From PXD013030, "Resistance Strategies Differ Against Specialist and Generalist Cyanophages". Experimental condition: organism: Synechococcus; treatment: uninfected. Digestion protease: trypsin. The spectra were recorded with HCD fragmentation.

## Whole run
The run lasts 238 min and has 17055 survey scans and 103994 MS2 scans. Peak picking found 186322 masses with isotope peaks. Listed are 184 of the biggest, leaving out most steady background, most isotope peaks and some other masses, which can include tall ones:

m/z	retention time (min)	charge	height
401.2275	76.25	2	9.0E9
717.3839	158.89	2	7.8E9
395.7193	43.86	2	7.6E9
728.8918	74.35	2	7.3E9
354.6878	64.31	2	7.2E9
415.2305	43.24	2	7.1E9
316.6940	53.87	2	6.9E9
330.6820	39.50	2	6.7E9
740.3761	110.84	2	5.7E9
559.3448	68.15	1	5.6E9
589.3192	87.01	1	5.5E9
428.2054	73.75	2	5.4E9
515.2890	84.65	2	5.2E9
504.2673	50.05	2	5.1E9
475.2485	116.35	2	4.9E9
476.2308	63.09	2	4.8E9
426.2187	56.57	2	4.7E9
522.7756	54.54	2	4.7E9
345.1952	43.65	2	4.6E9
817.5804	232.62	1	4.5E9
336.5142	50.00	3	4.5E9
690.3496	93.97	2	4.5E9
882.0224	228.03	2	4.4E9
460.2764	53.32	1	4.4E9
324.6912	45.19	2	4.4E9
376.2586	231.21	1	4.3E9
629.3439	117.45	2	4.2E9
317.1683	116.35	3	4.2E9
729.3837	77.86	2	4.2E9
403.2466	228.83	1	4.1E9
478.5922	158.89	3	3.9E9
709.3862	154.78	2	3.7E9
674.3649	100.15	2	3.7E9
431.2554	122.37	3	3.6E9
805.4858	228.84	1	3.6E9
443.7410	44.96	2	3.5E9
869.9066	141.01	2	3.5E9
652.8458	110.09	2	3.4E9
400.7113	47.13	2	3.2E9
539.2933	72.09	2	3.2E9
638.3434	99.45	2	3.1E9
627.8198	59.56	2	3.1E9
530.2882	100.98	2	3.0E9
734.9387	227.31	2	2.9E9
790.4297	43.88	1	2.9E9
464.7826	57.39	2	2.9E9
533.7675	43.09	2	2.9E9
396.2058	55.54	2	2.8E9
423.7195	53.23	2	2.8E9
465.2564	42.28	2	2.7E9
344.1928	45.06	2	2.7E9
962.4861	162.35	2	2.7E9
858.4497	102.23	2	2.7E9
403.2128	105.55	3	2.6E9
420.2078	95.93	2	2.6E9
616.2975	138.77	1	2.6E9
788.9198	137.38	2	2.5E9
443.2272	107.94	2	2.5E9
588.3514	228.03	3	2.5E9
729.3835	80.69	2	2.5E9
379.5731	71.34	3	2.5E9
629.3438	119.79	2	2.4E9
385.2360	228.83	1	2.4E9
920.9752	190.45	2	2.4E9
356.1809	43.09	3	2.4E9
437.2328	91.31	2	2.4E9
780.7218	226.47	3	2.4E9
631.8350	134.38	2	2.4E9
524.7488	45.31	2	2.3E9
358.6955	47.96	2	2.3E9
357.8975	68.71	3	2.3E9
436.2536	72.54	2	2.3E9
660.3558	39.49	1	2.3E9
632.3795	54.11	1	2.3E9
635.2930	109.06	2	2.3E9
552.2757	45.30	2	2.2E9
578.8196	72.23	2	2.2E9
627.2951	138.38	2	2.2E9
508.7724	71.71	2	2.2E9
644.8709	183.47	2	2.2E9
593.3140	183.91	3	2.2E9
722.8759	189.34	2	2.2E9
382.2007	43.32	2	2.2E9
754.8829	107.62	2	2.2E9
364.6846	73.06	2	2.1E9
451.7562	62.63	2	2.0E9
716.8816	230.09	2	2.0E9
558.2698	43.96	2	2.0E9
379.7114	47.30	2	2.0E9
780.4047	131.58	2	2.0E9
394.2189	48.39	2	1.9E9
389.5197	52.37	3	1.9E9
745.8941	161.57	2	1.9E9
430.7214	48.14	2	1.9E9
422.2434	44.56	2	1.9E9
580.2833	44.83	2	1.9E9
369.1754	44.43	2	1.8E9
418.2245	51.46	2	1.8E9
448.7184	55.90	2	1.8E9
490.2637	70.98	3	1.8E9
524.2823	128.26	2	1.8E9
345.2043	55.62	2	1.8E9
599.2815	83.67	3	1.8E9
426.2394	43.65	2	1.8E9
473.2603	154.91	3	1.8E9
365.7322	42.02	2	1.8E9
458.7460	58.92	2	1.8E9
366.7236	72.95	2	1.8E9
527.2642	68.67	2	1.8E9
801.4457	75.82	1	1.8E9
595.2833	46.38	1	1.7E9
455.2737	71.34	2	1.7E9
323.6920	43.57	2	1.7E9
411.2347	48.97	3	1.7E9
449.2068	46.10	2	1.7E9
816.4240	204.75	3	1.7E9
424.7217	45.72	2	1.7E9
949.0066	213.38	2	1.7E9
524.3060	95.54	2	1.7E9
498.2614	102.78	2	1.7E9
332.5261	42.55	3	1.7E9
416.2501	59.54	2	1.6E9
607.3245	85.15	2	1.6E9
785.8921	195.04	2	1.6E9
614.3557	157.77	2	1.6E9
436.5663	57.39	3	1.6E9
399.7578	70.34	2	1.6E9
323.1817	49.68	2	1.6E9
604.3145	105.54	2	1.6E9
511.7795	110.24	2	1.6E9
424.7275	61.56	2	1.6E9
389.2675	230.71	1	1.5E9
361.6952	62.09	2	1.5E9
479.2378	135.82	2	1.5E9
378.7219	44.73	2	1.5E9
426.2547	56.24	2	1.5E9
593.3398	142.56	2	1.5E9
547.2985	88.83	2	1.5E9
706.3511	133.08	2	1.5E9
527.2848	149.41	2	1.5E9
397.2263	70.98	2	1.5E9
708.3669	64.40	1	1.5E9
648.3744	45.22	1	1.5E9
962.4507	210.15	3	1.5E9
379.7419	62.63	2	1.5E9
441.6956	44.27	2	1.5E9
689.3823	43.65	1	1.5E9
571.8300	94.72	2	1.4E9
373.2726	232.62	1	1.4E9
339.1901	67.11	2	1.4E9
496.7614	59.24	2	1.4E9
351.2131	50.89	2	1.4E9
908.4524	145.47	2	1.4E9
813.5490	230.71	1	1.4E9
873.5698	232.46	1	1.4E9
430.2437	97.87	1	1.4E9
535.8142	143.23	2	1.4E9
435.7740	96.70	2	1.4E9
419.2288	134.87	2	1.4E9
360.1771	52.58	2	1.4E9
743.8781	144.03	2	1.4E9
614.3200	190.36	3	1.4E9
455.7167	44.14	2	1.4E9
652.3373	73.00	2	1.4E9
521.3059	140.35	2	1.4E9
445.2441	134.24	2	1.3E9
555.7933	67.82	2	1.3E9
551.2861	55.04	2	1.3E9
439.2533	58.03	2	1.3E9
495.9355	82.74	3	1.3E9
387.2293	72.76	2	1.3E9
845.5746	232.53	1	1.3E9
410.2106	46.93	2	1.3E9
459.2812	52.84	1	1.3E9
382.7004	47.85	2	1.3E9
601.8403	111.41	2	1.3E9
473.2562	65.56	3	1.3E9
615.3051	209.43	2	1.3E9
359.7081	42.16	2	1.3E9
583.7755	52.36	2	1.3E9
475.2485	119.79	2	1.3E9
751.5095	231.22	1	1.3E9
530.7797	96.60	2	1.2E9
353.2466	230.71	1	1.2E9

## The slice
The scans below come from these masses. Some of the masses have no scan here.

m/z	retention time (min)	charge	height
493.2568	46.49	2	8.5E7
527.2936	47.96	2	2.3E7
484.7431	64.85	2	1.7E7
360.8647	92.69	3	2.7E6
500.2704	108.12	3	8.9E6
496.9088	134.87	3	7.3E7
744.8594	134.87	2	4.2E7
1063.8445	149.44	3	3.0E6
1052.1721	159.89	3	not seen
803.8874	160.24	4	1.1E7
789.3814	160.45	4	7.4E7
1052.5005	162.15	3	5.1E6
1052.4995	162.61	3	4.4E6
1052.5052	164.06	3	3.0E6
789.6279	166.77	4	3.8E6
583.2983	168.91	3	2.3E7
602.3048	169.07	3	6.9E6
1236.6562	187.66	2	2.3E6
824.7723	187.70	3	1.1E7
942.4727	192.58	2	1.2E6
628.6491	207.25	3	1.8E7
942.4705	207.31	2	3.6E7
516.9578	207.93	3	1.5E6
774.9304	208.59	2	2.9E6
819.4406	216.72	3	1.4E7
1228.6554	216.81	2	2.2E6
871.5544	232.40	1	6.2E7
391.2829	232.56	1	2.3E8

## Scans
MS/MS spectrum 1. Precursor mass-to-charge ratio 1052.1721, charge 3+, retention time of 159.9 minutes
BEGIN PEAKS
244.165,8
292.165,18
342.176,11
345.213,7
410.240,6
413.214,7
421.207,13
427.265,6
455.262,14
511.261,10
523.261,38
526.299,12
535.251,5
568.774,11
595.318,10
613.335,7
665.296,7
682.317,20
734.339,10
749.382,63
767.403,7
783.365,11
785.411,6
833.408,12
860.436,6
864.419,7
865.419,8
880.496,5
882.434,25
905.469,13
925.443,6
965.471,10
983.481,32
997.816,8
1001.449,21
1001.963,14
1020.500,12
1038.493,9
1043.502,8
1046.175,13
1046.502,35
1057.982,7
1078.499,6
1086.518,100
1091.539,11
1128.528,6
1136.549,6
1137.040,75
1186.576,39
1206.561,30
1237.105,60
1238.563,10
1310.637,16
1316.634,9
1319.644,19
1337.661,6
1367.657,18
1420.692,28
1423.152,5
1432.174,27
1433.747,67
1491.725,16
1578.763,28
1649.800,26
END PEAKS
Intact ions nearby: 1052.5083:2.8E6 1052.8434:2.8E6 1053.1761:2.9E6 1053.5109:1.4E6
Matched peaks:
b2: 292.165
b3: 421.207
y8++: 511.261
y4: 523.261
b4: 535.251
y9++: 568.774
b5-NH3: 665.296
b5: 682.317
b6: 783.365
b7-H2O: 864.419
y7: 865.419
b7: 882.434
b8-H2O: 965.471
b8: 983.481
y26+++: 997.816
parent-H2O+++: 1046.175
parent-NH3+++: 1046.502
y19++: 1086.518
y20-NH3++: 1128.528
y9: 1136.549
y20++: 1137.040
y21++: 1186.576
y22++: 1237.105
y23++: 1310.637
b23++: 1316.634
y24++: 1367.657
y25++: 1432.174
Candidates:
#1 YKENFTVTPPEIALNEGDDRINDGQYR (0.90)
Further peaks fit a co-eluting peptide: GAAAALASATIDADGVPSGYTPK (2+), giving y2 244.165, b5 342.176, y3 345.213, b6 455.262, b7 526.299, y7 749.382, b10 785.411, y9 905.469, y10 1020.500, y11 1091.539, y12 1206.561, y13 1319.644, y14 1420.692, y15 1491.725, y16 1578.763, y17 1649.800

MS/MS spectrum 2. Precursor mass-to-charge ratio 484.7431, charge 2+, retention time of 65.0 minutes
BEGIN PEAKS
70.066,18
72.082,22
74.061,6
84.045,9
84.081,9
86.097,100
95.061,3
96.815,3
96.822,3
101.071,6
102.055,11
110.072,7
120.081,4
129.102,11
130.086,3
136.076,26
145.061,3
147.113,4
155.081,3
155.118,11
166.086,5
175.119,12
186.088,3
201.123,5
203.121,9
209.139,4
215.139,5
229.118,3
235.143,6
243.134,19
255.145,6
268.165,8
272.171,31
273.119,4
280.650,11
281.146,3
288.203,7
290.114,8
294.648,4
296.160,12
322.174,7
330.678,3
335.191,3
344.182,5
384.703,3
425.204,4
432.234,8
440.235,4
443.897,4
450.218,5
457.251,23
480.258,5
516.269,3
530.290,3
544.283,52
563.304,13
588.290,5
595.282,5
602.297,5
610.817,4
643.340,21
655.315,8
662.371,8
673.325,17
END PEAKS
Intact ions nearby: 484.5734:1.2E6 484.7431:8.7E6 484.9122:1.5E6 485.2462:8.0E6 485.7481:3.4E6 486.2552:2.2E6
Matched peaks:
P immonium: 70.066
a1: 84.045
L/I immonium: 86.097
Q immonium: 101.071
E immonium: 102.055
internal SG: 145.061
a2: 155.081
y1: 175.119
internal GQ: 186.088
internal LE-CO: 215.139
internal LE: 243.134
y2-NH3: 255.145
a3: 268.165
y2: 272.171
internal SGQ: 273.119
b3: 296.160
y7-H2O++: 384.703
b4: 425.204
y4: 457.251
y5: 544.283
y6-H2O: 655.315
y6: 673.325
Candidates:
#1 (-17.03)-QALESGQPR (0.99)

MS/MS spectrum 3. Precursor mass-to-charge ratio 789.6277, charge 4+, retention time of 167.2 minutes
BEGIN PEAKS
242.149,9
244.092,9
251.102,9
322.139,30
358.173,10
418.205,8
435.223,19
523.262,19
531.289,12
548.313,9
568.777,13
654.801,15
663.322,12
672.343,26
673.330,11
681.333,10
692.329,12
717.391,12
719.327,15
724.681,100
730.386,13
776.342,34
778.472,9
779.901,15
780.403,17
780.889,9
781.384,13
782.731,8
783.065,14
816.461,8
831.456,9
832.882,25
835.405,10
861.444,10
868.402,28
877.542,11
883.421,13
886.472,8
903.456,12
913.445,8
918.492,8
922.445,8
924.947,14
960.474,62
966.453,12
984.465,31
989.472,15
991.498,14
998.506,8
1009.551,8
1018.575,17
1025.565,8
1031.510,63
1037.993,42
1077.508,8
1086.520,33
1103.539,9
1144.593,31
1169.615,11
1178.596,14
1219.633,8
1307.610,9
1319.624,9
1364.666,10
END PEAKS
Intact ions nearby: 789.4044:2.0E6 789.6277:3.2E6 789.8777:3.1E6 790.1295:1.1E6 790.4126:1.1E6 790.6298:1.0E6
Relative to scan 1, the neutral mass is about 0.99 Da heavier. Shared peaks include that scan's y4, y9++ and y19++. Moved by the same mass: that scan's b7 to 883.421, b8 to 984.465.
Matched peaks:
internal NE: 244.092
y4: 523.262
y9++: 568.777
y11++: 654.801
y18+++: 692.329
y12++: 719.327
y19+++: 724.681
y13++: 776.342
y14++: 832.882
y15++: 868.402
b7: 883.421
y16++: 924.947
b8-H2O: 966.453
b8: 984.465
y17++: 989.472
y18++: 1037.993
y19-H2O++: 1077.508
y19++: 1086.520
b11: 1307.610
Candidates:
#1 YKEN(+0.98)FTVTPPEIALNEGDDRINDGQYR (0.80)

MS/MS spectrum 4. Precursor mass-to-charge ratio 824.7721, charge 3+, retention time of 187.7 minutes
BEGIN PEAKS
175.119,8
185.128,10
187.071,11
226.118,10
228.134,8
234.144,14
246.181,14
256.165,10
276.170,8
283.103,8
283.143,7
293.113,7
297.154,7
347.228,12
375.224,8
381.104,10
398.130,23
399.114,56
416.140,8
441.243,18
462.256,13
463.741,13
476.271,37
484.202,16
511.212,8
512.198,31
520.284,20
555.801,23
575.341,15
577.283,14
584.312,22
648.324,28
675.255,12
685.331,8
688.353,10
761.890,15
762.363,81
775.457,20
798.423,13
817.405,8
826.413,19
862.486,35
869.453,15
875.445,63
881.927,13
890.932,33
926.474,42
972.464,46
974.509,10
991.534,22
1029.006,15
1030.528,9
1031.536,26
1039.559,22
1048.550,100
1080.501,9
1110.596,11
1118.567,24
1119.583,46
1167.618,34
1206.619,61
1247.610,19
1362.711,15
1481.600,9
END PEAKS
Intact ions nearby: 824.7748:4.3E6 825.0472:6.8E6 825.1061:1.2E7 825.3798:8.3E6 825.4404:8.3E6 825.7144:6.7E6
Matched peaks:
b2: 185.128
internal GE: 187.071
internal AGV: 228.134
y2: 246.181
b3: 256.165
y3: 375.224
b5: 441.243
y4: 476.271
b6-H2O: 520.284
y5: 575.341
b7: 685.331
y7: 775.457
b8: 798.423
y8: 862.486
b9: 869.453
b10: 926.474
y9-NH3: 974.509
y9: 991.534
b11: 1039.559
y10: 1048.550
b12: 1110.596
y11: 1119.583
b13: 1167.618
y12: 1206.619
y14: 1362.711
Candidates:
#1 LAAANPM(+15.99)LAGLAGVSAGESSLVTEVK (0.99)

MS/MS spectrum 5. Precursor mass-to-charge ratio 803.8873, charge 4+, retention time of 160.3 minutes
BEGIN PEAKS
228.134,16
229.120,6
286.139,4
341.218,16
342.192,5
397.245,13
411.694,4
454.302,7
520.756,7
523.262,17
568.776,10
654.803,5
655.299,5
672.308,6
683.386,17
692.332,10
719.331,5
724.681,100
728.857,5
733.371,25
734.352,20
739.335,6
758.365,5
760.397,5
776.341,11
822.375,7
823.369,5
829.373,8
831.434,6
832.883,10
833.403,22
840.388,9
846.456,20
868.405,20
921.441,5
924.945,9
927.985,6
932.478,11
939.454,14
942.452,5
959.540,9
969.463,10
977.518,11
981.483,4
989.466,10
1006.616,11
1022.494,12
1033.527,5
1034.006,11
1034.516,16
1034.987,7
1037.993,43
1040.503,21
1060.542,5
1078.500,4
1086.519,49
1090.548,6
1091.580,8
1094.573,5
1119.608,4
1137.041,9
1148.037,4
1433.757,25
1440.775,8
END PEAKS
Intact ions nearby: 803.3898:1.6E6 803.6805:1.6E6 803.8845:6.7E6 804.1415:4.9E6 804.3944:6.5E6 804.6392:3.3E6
Against scan 1, this peptide measures about 58.03 Da heavier. The peaks in common include that scan's y4, y9++, y19++ and y20++.
Matched peaks:
internal LN: 228.134
y4: 523.262
y9++: 568.776
y11++: 654.803
y11++ iso1: 655.299
y18+++: 692.332
y19+++: 724.681
y20+++: 758.365
y13++: 776.341
b6-H2O: 823.369
y14++: 832.883
y15++: 868.405
y16++: 924.945
b17++: 981.483
y17++: 989.466
y18++: 1037.993
y19++: 1086.519
y20++: 1137.041
Candidates:
#1 YK(+58.01)ENFTVTPPEIALNEGDDRINDGQYR (0.65)

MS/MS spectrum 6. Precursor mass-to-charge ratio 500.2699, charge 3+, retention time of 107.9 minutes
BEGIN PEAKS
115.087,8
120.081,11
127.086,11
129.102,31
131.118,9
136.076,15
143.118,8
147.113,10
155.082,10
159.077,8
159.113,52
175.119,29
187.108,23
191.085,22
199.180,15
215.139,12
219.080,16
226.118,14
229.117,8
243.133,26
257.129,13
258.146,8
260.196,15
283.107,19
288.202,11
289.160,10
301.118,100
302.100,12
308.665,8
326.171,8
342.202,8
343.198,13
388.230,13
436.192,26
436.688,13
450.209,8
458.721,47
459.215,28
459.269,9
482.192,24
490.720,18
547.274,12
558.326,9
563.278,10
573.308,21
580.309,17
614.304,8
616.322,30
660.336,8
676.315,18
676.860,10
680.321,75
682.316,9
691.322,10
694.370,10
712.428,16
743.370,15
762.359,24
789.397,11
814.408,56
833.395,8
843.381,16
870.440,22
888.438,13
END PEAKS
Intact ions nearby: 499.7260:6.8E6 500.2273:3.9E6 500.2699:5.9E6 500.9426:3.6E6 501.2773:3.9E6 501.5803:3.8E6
Matched peaks:
y1: 175.119
a2: 215.139
b2: 243.133
y2: 289.160
b3: 342.202
y3: 388.230
y4: 459.269
y5: 573.308
y6: 660.336
y10: 888.438
Candidates:
#1 IEVIGVGGGGSNAVNR (0.90)
Further peaks fit a co-eluting peptide: ILEKEVIEGDDLK (3+), giving y1 147.113, y2 260.196, y5 547.274, y6 676.315, b6 712.428, y7 789.397

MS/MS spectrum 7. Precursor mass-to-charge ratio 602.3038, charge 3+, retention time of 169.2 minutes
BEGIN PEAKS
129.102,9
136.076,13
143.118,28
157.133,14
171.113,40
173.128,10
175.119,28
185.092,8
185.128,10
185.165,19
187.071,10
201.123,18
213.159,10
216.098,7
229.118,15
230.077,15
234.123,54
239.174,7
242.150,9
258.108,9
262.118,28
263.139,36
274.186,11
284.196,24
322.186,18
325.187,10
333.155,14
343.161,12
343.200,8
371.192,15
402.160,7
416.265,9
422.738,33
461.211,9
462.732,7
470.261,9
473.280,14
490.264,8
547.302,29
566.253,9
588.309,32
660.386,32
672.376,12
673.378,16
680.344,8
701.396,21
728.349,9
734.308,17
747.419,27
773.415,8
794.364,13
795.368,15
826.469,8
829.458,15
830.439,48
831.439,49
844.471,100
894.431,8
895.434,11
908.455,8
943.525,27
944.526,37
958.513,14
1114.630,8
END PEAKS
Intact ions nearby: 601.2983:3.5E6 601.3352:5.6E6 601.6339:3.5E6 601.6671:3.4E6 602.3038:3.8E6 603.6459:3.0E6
Matched peaks:
y1: 175.119
a2: 234.123
b2: 262.118
y5-NH3++: 322.186
internal LNP: 325.187
b3: 333.155
internal DLN: 343.161
internal QGTD: 402.160
y3: 416.265
y7++: 422.738
b4: 461.211
y4: 547.302
y5: 660.386
b7: 734.308
y6: 747.419
y7: 844.471
y8: 958.513
Candidates:
#1 (+57.02)-GFAQGTDLNPSLMQIR (0.70)

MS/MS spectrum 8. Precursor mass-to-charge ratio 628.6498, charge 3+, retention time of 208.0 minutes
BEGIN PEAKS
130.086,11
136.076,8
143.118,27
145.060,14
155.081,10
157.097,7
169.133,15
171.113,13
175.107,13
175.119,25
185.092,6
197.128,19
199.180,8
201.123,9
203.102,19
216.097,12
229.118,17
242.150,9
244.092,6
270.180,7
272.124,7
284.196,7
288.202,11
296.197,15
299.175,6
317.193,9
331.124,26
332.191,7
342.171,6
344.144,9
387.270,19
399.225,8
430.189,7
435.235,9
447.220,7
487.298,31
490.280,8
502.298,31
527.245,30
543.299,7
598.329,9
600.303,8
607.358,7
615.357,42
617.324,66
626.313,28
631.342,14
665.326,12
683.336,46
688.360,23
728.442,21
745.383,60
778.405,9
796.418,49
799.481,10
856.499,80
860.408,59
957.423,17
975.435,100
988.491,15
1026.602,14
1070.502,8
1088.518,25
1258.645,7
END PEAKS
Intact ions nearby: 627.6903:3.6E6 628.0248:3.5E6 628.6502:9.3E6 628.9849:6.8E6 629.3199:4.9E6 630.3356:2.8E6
Matched peaks:
internal GL-CO: 143.118
b2: 145.060
internal VG: 157.097
internal PV-CO: 169.133
internal GL: 171.113
y1: 175.119
internal PV: 197.128
internal LD-CO: 201.123
b3: 216.097
internal LD: 229.118
internal GAD: 244.092
internal VGL: 270.180
internal GLL: 284.196
y2: 288.202
internal PVV: 296.197
b4: 331.124
internal LDD: 344.144
y3: 387.270
internal GLLD: 399.225
y4: 502.298
b6: 527.245
y5-NH3: 600.303
y5: 617.324
b7: 626.313
b8-H2O: 665.326
b8: 683.336
y6: 688.360
y7: 745.383
b9-H2O: 778.405
b9: 796.418
y8: 860.408
y9-H2O: 957.423
y9: 975.435
y10-H2O: 1070.502
y10: 1088.518
Candidates:
#1 SGADPVVGLLDDGADDVLR (0.99)

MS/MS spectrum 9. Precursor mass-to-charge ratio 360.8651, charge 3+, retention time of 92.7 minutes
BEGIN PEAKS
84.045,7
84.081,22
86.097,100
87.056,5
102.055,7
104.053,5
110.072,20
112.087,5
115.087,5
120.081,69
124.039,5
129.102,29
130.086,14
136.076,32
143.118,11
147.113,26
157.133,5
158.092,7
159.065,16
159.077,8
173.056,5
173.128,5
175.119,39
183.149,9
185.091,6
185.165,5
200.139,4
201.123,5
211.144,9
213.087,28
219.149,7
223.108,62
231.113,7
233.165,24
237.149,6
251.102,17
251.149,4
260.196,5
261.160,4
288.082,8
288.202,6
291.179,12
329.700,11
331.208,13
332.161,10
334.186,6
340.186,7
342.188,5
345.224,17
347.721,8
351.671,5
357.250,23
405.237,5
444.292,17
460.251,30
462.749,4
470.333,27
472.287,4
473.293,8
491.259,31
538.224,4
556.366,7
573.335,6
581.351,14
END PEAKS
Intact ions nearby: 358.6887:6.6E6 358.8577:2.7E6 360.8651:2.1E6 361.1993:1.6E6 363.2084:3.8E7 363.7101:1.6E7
Matched peaks:
L/I immonium: 86.097
H immonium: 110.072
R-NH3 immonium: 112.087
a2: 129.102
y1-NH3: 158.092
y1: 175.119
internal GDD: 288.082
y5++: 291.179
y3: 331.208
y6++: 347.721
y7++: 405.237
y4: 444.292
y8++: 462.749
y9++: 491.259
y5: 581.351
Candidates:
#1 VGDDLHLGVR (0.99)

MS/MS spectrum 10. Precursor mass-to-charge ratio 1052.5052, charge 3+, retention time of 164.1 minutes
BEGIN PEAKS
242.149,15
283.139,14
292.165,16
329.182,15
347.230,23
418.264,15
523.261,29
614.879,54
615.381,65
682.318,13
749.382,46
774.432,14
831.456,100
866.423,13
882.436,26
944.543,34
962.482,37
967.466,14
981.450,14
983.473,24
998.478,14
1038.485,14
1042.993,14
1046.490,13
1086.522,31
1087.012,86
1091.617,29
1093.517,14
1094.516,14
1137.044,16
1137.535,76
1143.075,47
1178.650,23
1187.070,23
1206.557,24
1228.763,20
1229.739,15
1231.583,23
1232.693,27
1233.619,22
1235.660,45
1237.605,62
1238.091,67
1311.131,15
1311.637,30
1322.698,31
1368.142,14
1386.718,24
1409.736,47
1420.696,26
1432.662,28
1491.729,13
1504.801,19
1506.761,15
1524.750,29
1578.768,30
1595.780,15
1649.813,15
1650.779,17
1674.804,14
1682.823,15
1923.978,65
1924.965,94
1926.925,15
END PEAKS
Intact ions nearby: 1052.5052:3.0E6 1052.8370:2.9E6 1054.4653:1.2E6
Matched peaks:
b2: 292.165
y4: 523.261
b5: 682.318
b7: 882.436
y17-NH3++: 981.450
b8: 983.473
y18++: 1038.485
parent-H2O+++: 1046.490
y19++: 1087.012
b20-H2O++: 1137.044
y20++: 1137.535
y21++: 1187.070
y22++: 1237.605
y23++: 1311.131
y23++ iso1: 1311.637
y24++: 1368.142
y25++: 1432.662
Candidates:
#1 YKENFTVTPPEIALN(+0.98)EGDDRINDGQYR (0.35)

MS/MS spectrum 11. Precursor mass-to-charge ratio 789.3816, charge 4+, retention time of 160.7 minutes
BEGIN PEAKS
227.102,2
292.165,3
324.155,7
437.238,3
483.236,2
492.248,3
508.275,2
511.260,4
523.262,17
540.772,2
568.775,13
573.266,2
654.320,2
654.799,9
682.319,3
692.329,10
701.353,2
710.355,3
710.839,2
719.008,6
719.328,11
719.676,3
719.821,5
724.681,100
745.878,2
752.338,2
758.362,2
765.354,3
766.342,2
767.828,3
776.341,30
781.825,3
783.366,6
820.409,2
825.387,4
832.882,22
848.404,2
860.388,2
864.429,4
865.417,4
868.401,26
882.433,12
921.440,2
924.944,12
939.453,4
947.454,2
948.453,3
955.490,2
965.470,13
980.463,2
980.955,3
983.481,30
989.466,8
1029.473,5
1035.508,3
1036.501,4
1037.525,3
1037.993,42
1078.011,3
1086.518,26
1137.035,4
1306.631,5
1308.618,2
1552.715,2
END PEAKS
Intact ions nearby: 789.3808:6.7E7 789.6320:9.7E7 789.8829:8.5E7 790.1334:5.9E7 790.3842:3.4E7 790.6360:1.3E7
The same neutral mass as scan 1, at another charge. Shared peaks include scan 1's b7, b8, y4, y7, y8++, y9++, y19++ and y20++.
Matched peaks:
internal PE: 227.102
b2: 292.165
internal PPE: 324.155
internal PPEI: 437.238
b8-H2O++: 483.236
b8++: 492.248
internal PPEIA: 508.275
y8++: 511.260
y4: 523.262
b9++: 540.772
y9++: 568.775
a5: 654.320
y11++: 654.799
b5: 682.319
y18+++: 692.329
b12-H2O++: 701.353
b12++: 710.355
y19+++: 724.681
b13++: 745.878
y6: 752.338
y20+++: 758.362
b6-H2O: 765.354
b6-NH3: 766.342
y13-NH3++: 767.828
y13++: 776.341
b6: 783.366
y14++: 832.882
b7-H2O: 864.429
y7: 865.417
y15++: 868.401
b7: 882.433
y16++: 924.944
a8: 955.490
b8-H2O: 965.470
y17-H2O++: 980.463
y17-NH3++: 980.955
b8: 983.481
y17++: 989.466
y18-NH3++: 1029.473
y18++: 1037.993
y19-NH3++: 1078.011
y19++: 1086.518
y20++: 1137.035
b11: 1306.631
Candidates:
#1 YKENFTVTPPEIALNEGDDRINDGQYR (0.99)

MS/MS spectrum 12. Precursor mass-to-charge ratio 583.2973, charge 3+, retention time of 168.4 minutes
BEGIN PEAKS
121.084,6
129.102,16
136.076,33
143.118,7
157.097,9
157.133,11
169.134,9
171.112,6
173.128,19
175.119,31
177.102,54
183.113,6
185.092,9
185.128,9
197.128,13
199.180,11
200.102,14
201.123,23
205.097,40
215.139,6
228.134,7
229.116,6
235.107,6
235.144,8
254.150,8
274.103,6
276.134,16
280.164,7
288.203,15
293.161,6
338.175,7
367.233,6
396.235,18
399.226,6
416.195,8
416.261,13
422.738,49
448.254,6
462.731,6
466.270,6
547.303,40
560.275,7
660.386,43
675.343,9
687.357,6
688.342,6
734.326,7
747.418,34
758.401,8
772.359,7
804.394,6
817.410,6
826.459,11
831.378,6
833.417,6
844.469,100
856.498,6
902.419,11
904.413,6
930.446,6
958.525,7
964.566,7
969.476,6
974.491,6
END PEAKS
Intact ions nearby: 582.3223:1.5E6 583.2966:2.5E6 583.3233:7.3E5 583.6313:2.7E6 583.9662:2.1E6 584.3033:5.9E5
Matched peaks:
internal PS-CO: 157.097
internal SL-CO: 173.128
y1: 175.119
a2: 177.102
internal SL-H2O: 183.113
internal PS: 185.092
internal AQ: 200.102
internal SL: 201.123
b2: 205.097
internal LN: 228.134
internal DL: 229.116
internal GTD: 274.103
b3: 276.134
y2: 288.203
y3: 416.261
y7++: 422.738
y4: 547.303
y5: 660.386
y6: 747.418
b8-H2O: 772.359
y7-H2O: 826.459
y7: 844.469
b9: 904.413
Candidates:
#1 GFAQGTDLNPSLMQIR (0.99)

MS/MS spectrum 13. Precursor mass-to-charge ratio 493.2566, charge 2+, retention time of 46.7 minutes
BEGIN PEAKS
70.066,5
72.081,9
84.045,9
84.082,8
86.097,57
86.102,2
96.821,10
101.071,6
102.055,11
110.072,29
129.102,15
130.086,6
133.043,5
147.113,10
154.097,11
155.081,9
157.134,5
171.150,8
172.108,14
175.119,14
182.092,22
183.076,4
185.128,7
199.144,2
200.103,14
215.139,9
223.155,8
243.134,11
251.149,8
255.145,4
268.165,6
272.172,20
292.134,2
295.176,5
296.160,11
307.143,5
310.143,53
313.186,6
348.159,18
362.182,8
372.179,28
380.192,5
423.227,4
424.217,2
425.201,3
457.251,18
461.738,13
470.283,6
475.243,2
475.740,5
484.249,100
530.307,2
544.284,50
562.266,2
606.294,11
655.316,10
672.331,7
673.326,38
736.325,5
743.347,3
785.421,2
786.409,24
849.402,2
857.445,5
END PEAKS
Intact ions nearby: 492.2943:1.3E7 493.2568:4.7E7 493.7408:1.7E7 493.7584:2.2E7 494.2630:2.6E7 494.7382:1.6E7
Compared with scan 2, the neutral mass is about 17.03 Da heavier. The peaks in common include that scan's y1, y2, y4, y5 and y6. Moved by the same mass: that scan's b3 to 313.186.
Matched peaks:
P immonium: 70.066
E-H2O immonium: 84.045
L/I immonium: 86.097
a1: 101.071
E immonium: 102.055
internal AL-CO: 157.134
a2: 172.108
y1: 175.119
b2-H2O: 182.092
b2-NH3: 183.076
internal AL: 185.128
b2: 200.103
internal LE-CO: 215.139
internal LE: 243.134
y2-NH3: 255.145
y2: 272.172
b3-H2O: 295.176
b3-NH3: 296.160
b3: 313.186
b4-H2O: 424.217
b4-NH3: 425.201
y4: 457.251
parent-H2O++: 484.249
y5: 544.284
y6-H2O: 655.316
y6: 673.326
y7: 786.409
y8: 857.445
Candidates:
#1 QALESGQPR (0.99)

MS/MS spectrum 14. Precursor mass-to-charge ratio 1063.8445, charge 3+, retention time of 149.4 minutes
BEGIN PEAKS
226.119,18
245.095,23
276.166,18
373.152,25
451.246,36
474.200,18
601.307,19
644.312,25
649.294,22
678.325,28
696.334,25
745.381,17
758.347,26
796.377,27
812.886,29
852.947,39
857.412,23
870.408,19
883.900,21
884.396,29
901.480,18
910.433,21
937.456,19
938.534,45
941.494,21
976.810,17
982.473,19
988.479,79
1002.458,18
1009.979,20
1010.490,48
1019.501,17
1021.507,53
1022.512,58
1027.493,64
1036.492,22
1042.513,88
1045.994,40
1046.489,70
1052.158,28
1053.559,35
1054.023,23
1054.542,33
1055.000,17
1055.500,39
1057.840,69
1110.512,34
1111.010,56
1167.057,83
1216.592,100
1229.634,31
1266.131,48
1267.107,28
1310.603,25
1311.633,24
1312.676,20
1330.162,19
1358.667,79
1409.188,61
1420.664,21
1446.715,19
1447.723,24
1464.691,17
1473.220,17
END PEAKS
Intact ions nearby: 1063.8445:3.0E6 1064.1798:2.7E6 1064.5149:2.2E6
Matched peaks:
internal PQ: 226.119
b2: 245.095
y2: 276.166
b3: 373.152
y8++: 451.246
b4: 474.200
y7: 745.381
b7: 758.347
y15++: 796.377
b8: 857.412
y8: 901.480
y17++: 910.433
y19++: 988.479
parent-CH4SO+++: 1042.513
y20++: 1045.994
y20++ iso1: 1046.489
parent-H2O+++: 1057.840
y21++: 1110.512
y21++ iso1: 1111.010
y22++: 1167.057
y23++: 1216.592
y24++: 1266.131
y25++: 1330.162
y26++: 1358.667
y27++: 1409.188
y28-NH3++: 1464.691
y28++: 1473.220
Candidates:
#1 M(+15.99)PQTGQVVLEDGVEVGC(+57.02)GSTIDRPSVGETR (0.99)

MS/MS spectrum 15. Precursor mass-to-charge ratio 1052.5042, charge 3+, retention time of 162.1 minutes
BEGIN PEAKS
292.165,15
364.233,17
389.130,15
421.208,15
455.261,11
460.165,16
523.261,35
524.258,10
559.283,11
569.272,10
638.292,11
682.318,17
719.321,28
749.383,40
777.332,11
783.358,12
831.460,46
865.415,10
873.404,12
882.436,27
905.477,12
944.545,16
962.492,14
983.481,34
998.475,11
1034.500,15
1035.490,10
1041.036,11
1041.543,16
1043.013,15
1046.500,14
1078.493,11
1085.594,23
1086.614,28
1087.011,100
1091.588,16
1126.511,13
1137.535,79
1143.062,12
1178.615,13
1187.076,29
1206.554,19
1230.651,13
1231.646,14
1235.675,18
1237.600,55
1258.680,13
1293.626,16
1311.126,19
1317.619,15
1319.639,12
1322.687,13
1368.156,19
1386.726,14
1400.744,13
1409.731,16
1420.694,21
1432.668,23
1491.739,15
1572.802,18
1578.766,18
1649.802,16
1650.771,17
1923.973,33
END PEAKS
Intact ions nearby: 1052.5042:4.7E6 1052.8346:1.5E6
Matched peaks:
b2: 292.165
b3: 421.208
y4: 523.261
y5: 638.292
b5: 682.318
y12++: 719.321
y7: 865.415
b7: 882.436
b8: 983.481
parent-H2O+++: 1046.500
y19-NH3++: 1078.493
y19++: 1087.011
y20++: 1137.535
y21++: 1187.076
y22++: 1237.600
y23++: 1311.126
y24++: 1368.156
y25++: 1432.668
Candidates:
#1 YKENFTVTPPEIALN(+0.98)EGDDRINDGQYR (0.50)

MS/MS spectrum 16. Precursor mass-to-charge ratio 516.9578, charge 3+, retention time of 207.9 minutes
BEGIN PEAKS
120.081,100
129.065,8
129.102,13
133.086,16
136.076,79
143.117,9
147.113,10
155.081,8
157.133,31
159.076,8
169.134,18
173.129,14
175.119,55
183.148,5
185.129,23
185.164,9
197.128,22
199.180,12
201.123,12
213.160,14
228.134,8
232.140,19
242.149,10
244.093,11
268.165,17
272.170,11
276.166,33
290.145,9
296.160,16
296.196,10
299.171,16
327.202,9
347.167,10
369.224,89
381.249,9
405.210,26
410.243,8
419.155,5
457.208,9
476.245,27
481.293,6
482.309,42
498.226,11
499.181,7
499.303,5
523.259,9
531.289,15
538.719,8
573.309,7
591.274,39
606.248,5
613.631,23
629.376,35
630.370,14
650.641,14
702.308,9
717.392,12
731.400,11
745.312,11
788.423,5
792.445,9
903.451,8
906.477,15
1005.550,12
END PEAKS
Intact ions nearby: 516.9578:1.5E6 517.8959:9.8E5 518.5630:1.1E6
Matched peaks:
F immonium: 120.081
Y immonium: 136.076
a2: 157.133
internal PV-CO: 169.134
y1: 175.119
b2: 185.129
internal PV: 197.128
y2: 272.170
internal PVV: 296.196
y3: 369.224
internal PVVN: 410.243
y4: 482.309
y5: 629.376
y6: 792.445
b8-NH3: 903.451
y7: 906.477
y8: 1005.550
Candidates:
#1 ALYPVVNYFIPPR (0.99)

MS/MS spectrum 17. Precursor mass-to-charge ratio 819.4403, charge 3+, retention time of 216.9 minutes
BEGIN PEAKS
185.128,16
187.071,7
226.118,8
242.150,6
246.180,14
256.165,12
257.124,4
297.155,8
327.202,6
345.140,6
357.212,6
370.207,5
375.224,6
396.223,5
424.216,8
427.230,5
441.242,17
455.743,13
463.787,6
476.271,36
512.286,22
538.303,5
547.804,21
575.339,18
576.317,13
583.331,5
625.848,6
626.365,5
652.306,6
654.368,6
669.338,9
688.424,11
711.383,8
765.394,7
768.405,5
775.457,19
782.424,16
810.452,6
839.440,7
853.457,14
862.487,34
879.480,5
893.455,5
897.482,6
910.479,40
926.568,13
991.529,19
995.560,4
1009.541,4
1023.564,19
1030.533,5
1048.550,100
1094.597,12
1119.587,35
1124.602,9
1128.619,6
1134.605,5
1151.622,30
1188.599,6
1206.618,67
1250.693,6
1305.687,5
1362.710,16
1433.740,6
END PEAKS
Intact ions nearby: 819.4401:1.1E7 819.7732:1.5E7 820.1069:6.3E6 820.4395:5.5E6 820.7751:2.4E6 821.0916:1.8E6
Compared with scan 4, this peptide measures about 16.00 Da lighter. The peaks in common include that scan's y5, y7, y8, y9, y10, y11, y12 and y14. Moved by the same mass: that scan's b7 to 669.338, b8 to 782.424, b9 to 853.457, b10 to 910.479, b11 to 1023.564.
Matched peaks:
b2: 185.128
internal GE: 187.071
internal LAG: 242.150
y2: 246.180
b3: 256.165
internal AAN: 257.124
b4: 327.202
internal SAGE: 345.140
y3-H2O: 357.212
y3: 375.224
b5-NH3: 424.216
b5: 441.242
y4: 476.271
b6: 538.303
y5: 575.339
b7-NH3: 652.306
b7: 669.338
y6: 688.424
b8-NH3: 765.394
y7: 775.457
b8: 782.424
b9: 853.457
y8: 862.487
b10-NH3: 893.455
b10: 910.479
y9: 991.529
b11: 1023.564
y10-H2O: 1030.533
y10: 1048.550
b12: 1094.597
y11: 1119.587
b13-NH3: 1134.605
b13: 1151.622
y12-H2O: 1188.599
y12: 1206.618
b14: 1250.693
y13: 1305.687
y14: 1362.710
y15: 1433.740
Candidates:
#1 LAAANPMLAGLAGVSAGESSLVTEVK (0.99)

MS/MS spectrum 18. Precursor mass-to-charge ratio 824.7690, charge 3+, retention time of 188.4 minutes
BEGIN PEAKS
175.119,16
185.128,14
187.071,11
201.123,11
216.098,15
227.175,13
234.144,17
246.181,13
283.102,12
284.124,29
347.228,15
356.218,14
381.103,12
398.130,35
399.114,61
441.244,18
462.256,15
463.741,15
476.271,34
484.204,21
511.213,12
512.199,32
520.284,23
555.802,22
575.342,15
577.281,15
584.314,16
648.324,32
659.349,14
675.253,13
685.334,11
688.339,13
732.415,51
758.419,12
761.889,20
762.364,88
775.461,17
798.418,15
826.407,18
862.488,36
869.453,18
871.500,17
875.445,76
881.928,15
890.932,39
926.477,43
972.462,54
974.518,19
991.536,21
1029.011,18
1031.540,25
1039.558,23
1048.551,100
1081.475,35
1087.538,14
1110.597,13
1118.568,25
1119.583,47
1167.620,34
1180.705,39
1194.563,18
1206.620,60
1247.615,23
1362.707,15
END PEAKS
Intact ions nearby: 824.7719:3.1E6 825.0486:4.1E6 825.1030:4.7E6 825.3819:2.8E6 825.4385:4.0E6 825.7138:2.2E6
Same precursor as scan 4. The peaks in common include scan 4's y5, y7, y8, y9, y10, y11, y12 and y14.
Matched peaks:
b2: 185.128
internal SAG: 216.098
y2: 246.181
b5: 441.244
y4: 476.271
b6-H2O: 520.284
y5: 575.342
b7: 685.334
y7: 775.461
b8: 798.418
y8: 862.488
b9: 869.453
b10: 926.477
y9: 991.536
b11: 1039.558
y10: 1048.551
b12: 1110.597
y11: 1119.583
b13: 1167.620
y12: 1206.620
y14: 1362.707
Candidates:
#1 LAAANPM(+15.99)LAGLAGVSAGESSLVTEVK (0.99)

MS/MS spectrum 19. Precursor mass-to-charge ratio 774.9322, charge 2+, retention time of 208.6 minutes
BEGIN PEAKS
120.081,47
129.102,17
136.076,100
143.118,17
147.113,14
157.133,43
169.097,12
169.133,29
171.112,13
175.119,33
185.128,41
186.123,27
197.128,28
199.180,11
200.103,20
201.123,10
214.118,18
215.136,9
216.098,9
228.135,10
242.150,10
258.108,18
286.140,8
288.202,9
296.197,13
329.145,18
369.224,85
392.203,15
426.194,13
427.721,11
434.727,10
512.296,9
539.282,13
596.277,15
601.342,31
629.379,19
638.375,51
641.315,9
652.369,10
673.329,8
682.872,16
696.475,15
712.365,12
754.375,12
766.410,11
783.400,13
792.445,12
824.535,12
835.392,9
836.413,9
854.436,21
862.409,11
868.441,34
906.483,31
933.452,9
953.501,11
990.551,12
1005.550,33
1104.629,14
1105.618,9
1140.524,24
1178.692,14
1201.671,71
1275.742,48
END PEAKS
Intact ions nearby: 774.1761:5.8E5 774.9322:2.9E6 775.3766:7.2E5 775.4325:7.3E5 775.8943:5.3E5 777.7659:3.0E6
Same neutral mass as scan 16, in a different charge state. Recurring here: that scan's b2, y1, y3, y5, y6, y7 and y8.
Matched peaks:
F immonium: 120.081
Y immonium: 136.076
a2: 157.133
internal PV-CO: 169.133
y1: 175.119
b2: 185.128
internal VN-CO: 186.123
internal PV: 197.128
internal VN: 214.118
internal PVV: 296.197
y3: 369.224
y10++: 601.342
y5: 629.379
y11++: 682.872
parent-NH3++: 766.410
y6: 792.445
y7: 906.483
y8: 1005.550
y9: 1104.629
y10: 1201.671
Candidates:
#1 ALYPVVNYFIPPR (0.99)

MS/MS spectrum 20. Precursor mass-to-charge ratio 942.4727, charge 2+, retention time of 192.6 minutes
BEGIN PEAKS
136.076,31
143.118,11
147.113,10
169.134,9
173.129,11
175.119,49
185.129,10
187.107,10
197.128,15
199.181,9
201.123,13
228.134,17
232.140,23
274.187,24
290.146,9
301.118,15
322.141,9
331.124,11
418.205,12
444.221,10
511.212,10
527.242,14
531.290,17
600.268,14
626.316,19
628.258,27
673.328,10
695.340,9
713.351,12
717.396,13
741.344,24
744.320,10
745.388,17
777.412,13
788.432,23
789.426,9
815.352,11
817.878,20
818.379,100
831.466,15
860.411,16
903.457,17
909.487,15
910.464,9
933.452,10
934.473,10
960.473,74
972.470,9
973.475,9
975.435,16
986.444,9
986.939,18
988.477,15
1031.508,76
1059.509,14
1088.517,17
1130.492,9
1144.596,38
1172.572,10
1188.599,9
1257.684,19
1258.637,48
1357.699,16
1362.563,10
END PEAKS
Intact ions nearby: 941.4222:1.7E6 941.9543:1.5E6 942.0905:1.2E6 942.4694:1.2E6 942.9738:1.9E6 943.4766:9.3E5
Same neutral mass as scan 8, at another charge, but 15 min earlier. The peaks in common include that scan's b4, b6, b7, y1, y7, y8, y9 and y10.
Matched peaks:
y1: 175.119
b4: 331.124
b6: 527.242
b7: 626.316
y7: 745.388
y15++: 777.412
y8: 860.411
parent-H2O++: 933.452
y9: 975.435
y10: 1088.517
y12: 1258.637
y13: 1357.699
Candidates:
#1 SGADPVVGLLDDGADDVLR (0.90)

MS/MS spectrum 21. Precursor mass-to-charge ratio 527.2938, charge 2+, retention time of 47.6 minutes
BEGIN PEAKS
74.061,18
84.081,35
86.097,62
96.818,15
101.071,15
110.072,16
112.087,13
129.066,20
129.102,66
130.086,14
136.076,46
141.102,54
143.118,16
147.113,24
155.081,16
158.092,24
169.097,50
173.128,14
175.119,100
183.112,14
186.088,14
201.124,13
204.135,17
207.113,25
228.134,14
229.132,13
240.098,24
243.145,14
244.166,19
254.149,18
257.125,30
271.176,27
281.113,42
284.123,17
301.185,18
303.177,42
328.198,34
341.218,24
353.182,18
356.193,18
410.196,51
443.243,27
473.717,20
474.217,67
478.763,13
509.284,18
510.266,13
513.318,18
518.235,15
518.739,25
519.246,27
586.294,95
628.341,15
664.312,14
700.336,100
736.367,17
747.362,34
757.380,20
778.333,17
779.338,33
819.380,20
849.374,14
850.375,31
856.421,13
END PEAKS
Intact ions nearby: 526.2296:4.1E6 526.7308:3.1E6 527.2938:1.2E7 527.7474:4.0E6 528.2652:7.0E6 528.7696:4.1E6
Matched peaks:
K-NH3 immonium: 84.081
L/I immonium: 86.097
Q immonium: 101.071
R-NH3 immonium: 112.087
a2: 141.102
y1-NH3: 158.092
b2: 169.097
y1: 175.119
y2: 303.177
y7++: 443.243
y8++: 478.763
y4: 513.318
y5: 628.341
y6: 757.380
Candidates:
#1 PAKEDLPQR (0.90)

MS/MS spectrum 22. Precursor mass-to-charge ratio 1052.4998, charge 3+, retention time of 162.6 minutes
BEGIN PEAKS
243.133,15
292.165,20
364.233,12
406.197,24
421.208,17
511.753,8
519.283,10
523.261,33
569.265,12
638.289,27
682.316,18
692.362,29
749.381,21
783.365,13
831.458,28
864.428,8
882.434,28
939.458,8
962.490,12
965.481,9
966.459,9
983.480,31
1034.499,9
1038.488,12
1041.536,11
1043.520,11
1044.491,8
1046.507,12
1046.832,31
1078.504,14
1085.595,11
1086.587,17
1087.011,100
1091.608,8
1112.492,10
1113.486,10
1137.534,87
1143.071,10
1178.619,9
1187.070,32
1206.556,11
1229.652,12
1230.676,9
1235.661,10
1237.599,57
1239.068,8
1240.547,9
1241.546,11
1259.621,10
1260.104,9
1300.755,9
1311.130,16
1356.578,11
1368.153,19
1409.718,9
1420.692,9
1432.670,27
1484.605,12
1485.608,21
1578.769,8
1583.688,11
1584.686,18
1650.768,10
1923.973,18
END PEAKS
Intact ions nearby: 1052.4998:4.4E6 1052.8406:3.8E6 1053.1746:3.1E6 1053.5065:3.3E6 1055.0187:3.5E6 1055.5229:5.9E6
Matched peaks:
internal EI: 243.133
b2: 292.165
b3: 421.208
y8++: 511.753
y4: 523.261
y9++: 569.265
y5: 638.289
b5: 682.316
b6: 783.365
b7-H2O: 864.428
b7: 882.434
b8-H2O: 965.481
b8-NH3: 966.459
b8: 983.480
y18++: 1038.488
parent-H2O+++: 1046.507
parent-NH3+++: 1046.832
y19-NH3++: 1078.504
y19++: 1087.011
y9: 1137.534
y21++: 1187.070
y22++: 1237.599
b22++: 1259.621
y23++: 1311.130
y24++: 1368.153
y25++: 1432.670
Candidates:
#1 YKENFTVTPPEIALNEGDDRIN(+0.98)DGQYR (0.40)

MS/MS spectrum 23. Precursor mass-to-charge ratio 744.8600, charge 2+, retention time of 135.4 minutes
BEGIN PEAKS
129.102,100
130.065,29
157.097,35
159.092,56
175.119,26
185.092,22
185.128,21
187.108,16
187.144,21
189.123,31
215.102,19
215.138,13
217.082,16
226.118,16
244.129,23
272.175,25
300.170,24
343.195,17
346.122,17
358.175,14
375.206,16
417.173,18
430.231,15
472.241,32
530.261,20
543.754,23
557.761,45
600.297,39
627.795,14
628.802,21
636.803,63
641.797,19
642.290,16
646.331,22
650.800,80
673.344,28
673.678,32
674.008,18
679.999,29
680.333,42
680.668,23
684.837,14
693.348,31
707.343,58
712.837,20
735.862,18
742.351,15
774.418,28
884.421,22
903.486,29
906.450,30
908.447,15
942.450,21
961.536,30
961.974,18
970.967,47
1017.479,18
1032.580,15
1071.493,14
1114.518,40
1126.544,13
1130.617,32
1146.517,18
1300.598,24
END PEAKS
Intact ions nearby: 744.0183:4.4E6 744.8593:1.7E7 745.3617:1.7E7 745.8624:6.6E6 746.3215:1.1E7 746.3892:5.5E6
Matched peaks:
W immonium: 159.092
a2: 187.108
y2: 189.123
b2: 215.102
b3: 343.195
y3: 375.206
internal TEW: 417.173
b4: 472.241
internal TEWL: 530.261
b10++: 557.761
b6: 600.297
y11-H2O++: 628.802
b11-H2O++: 641.797
b11-NH3++: 642.290
b11++: 650.800
b12++: 707.343
parent-H2O++: 735.862
y6: 742.351
b8: 884.421
y8-H2O: 942.450
y9: 1017.479
b10: 1114.518
y10: 1146.517
b11: 1300.598
Candidates:
#1 VDKEGAFHTEWLG (0.99)

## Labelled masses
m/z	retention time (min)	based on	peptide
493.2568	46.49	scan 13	QALESGQPR
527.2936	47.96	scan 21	PAKEDLPQR
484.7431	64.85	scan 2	(-17.03)-QALESGQPR
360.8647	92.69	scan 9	VGDDLHLGVR
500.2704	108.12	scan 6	IEVIGVGGGGSNAVNR
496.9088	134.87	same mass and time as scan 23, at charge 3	VDKEGAFHTEWLG
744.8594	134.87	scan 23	VDKEGAFHTEWLG
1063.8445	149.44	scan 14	M(+15.99)PQTGQVVLEDGVEVGC(+57.02)GSTIDRPSVGETR
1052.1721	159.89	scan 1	YKENFTVTPPEIALNEGDDRINDGQYR
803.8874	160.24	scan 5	YK(+58.01)ENFTVTPPEIALNEGDDRINDGQYR (uncertain)
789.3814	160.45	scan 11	YKENFTVTPPEIALNEGDDRINDGQYR
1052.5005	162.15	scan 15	YKENFTVTPPEIALN(+0.98)EGDDRINDGQYR (only a guess)
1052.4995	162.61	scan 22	YKENFTVTPPEIALNEGDDRIN(+0.98)DGQYR (only a guess)
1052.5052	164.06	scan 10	YKENFTVTPPEIALN(+0.98)EGDDRINDGQYR (only a guess)
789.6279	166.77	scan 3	YKEN(+0.98)FTVTPPEIALNEGDDRINDGQYR (uncertain)
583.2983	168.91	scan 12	GFAQGTDLNPSLMQIR
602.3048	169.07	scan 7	(+57.02)-GFAQGTDLNPSLMQIR (uncertain)
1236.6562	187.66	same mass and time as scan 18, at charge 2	LAAANPM(+15.99)LAGLAGVSAGESSLVTEVK
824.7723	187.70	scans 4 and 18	LAAANPM(+15.99)LAGLAGVSAGESSLVTEVK
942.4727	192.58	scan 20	SGADPVVGLLDDGADDVLR
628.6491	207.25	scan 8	SGADPVVGLLDDGADDVLR
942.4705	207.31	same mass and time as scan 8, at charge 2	SGADPVVGLLDDGADDVLR
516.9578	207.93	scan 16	ALYPVVNYFIPPR
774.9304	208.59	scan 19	ALYPVVNYFIPPR
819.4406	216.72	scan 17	LAAANPMLAGLAGVSAGESSLVTEVK
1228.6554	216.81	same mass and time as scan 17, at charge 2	LAAANPMLAGLAGVSAGESSLVTEVK
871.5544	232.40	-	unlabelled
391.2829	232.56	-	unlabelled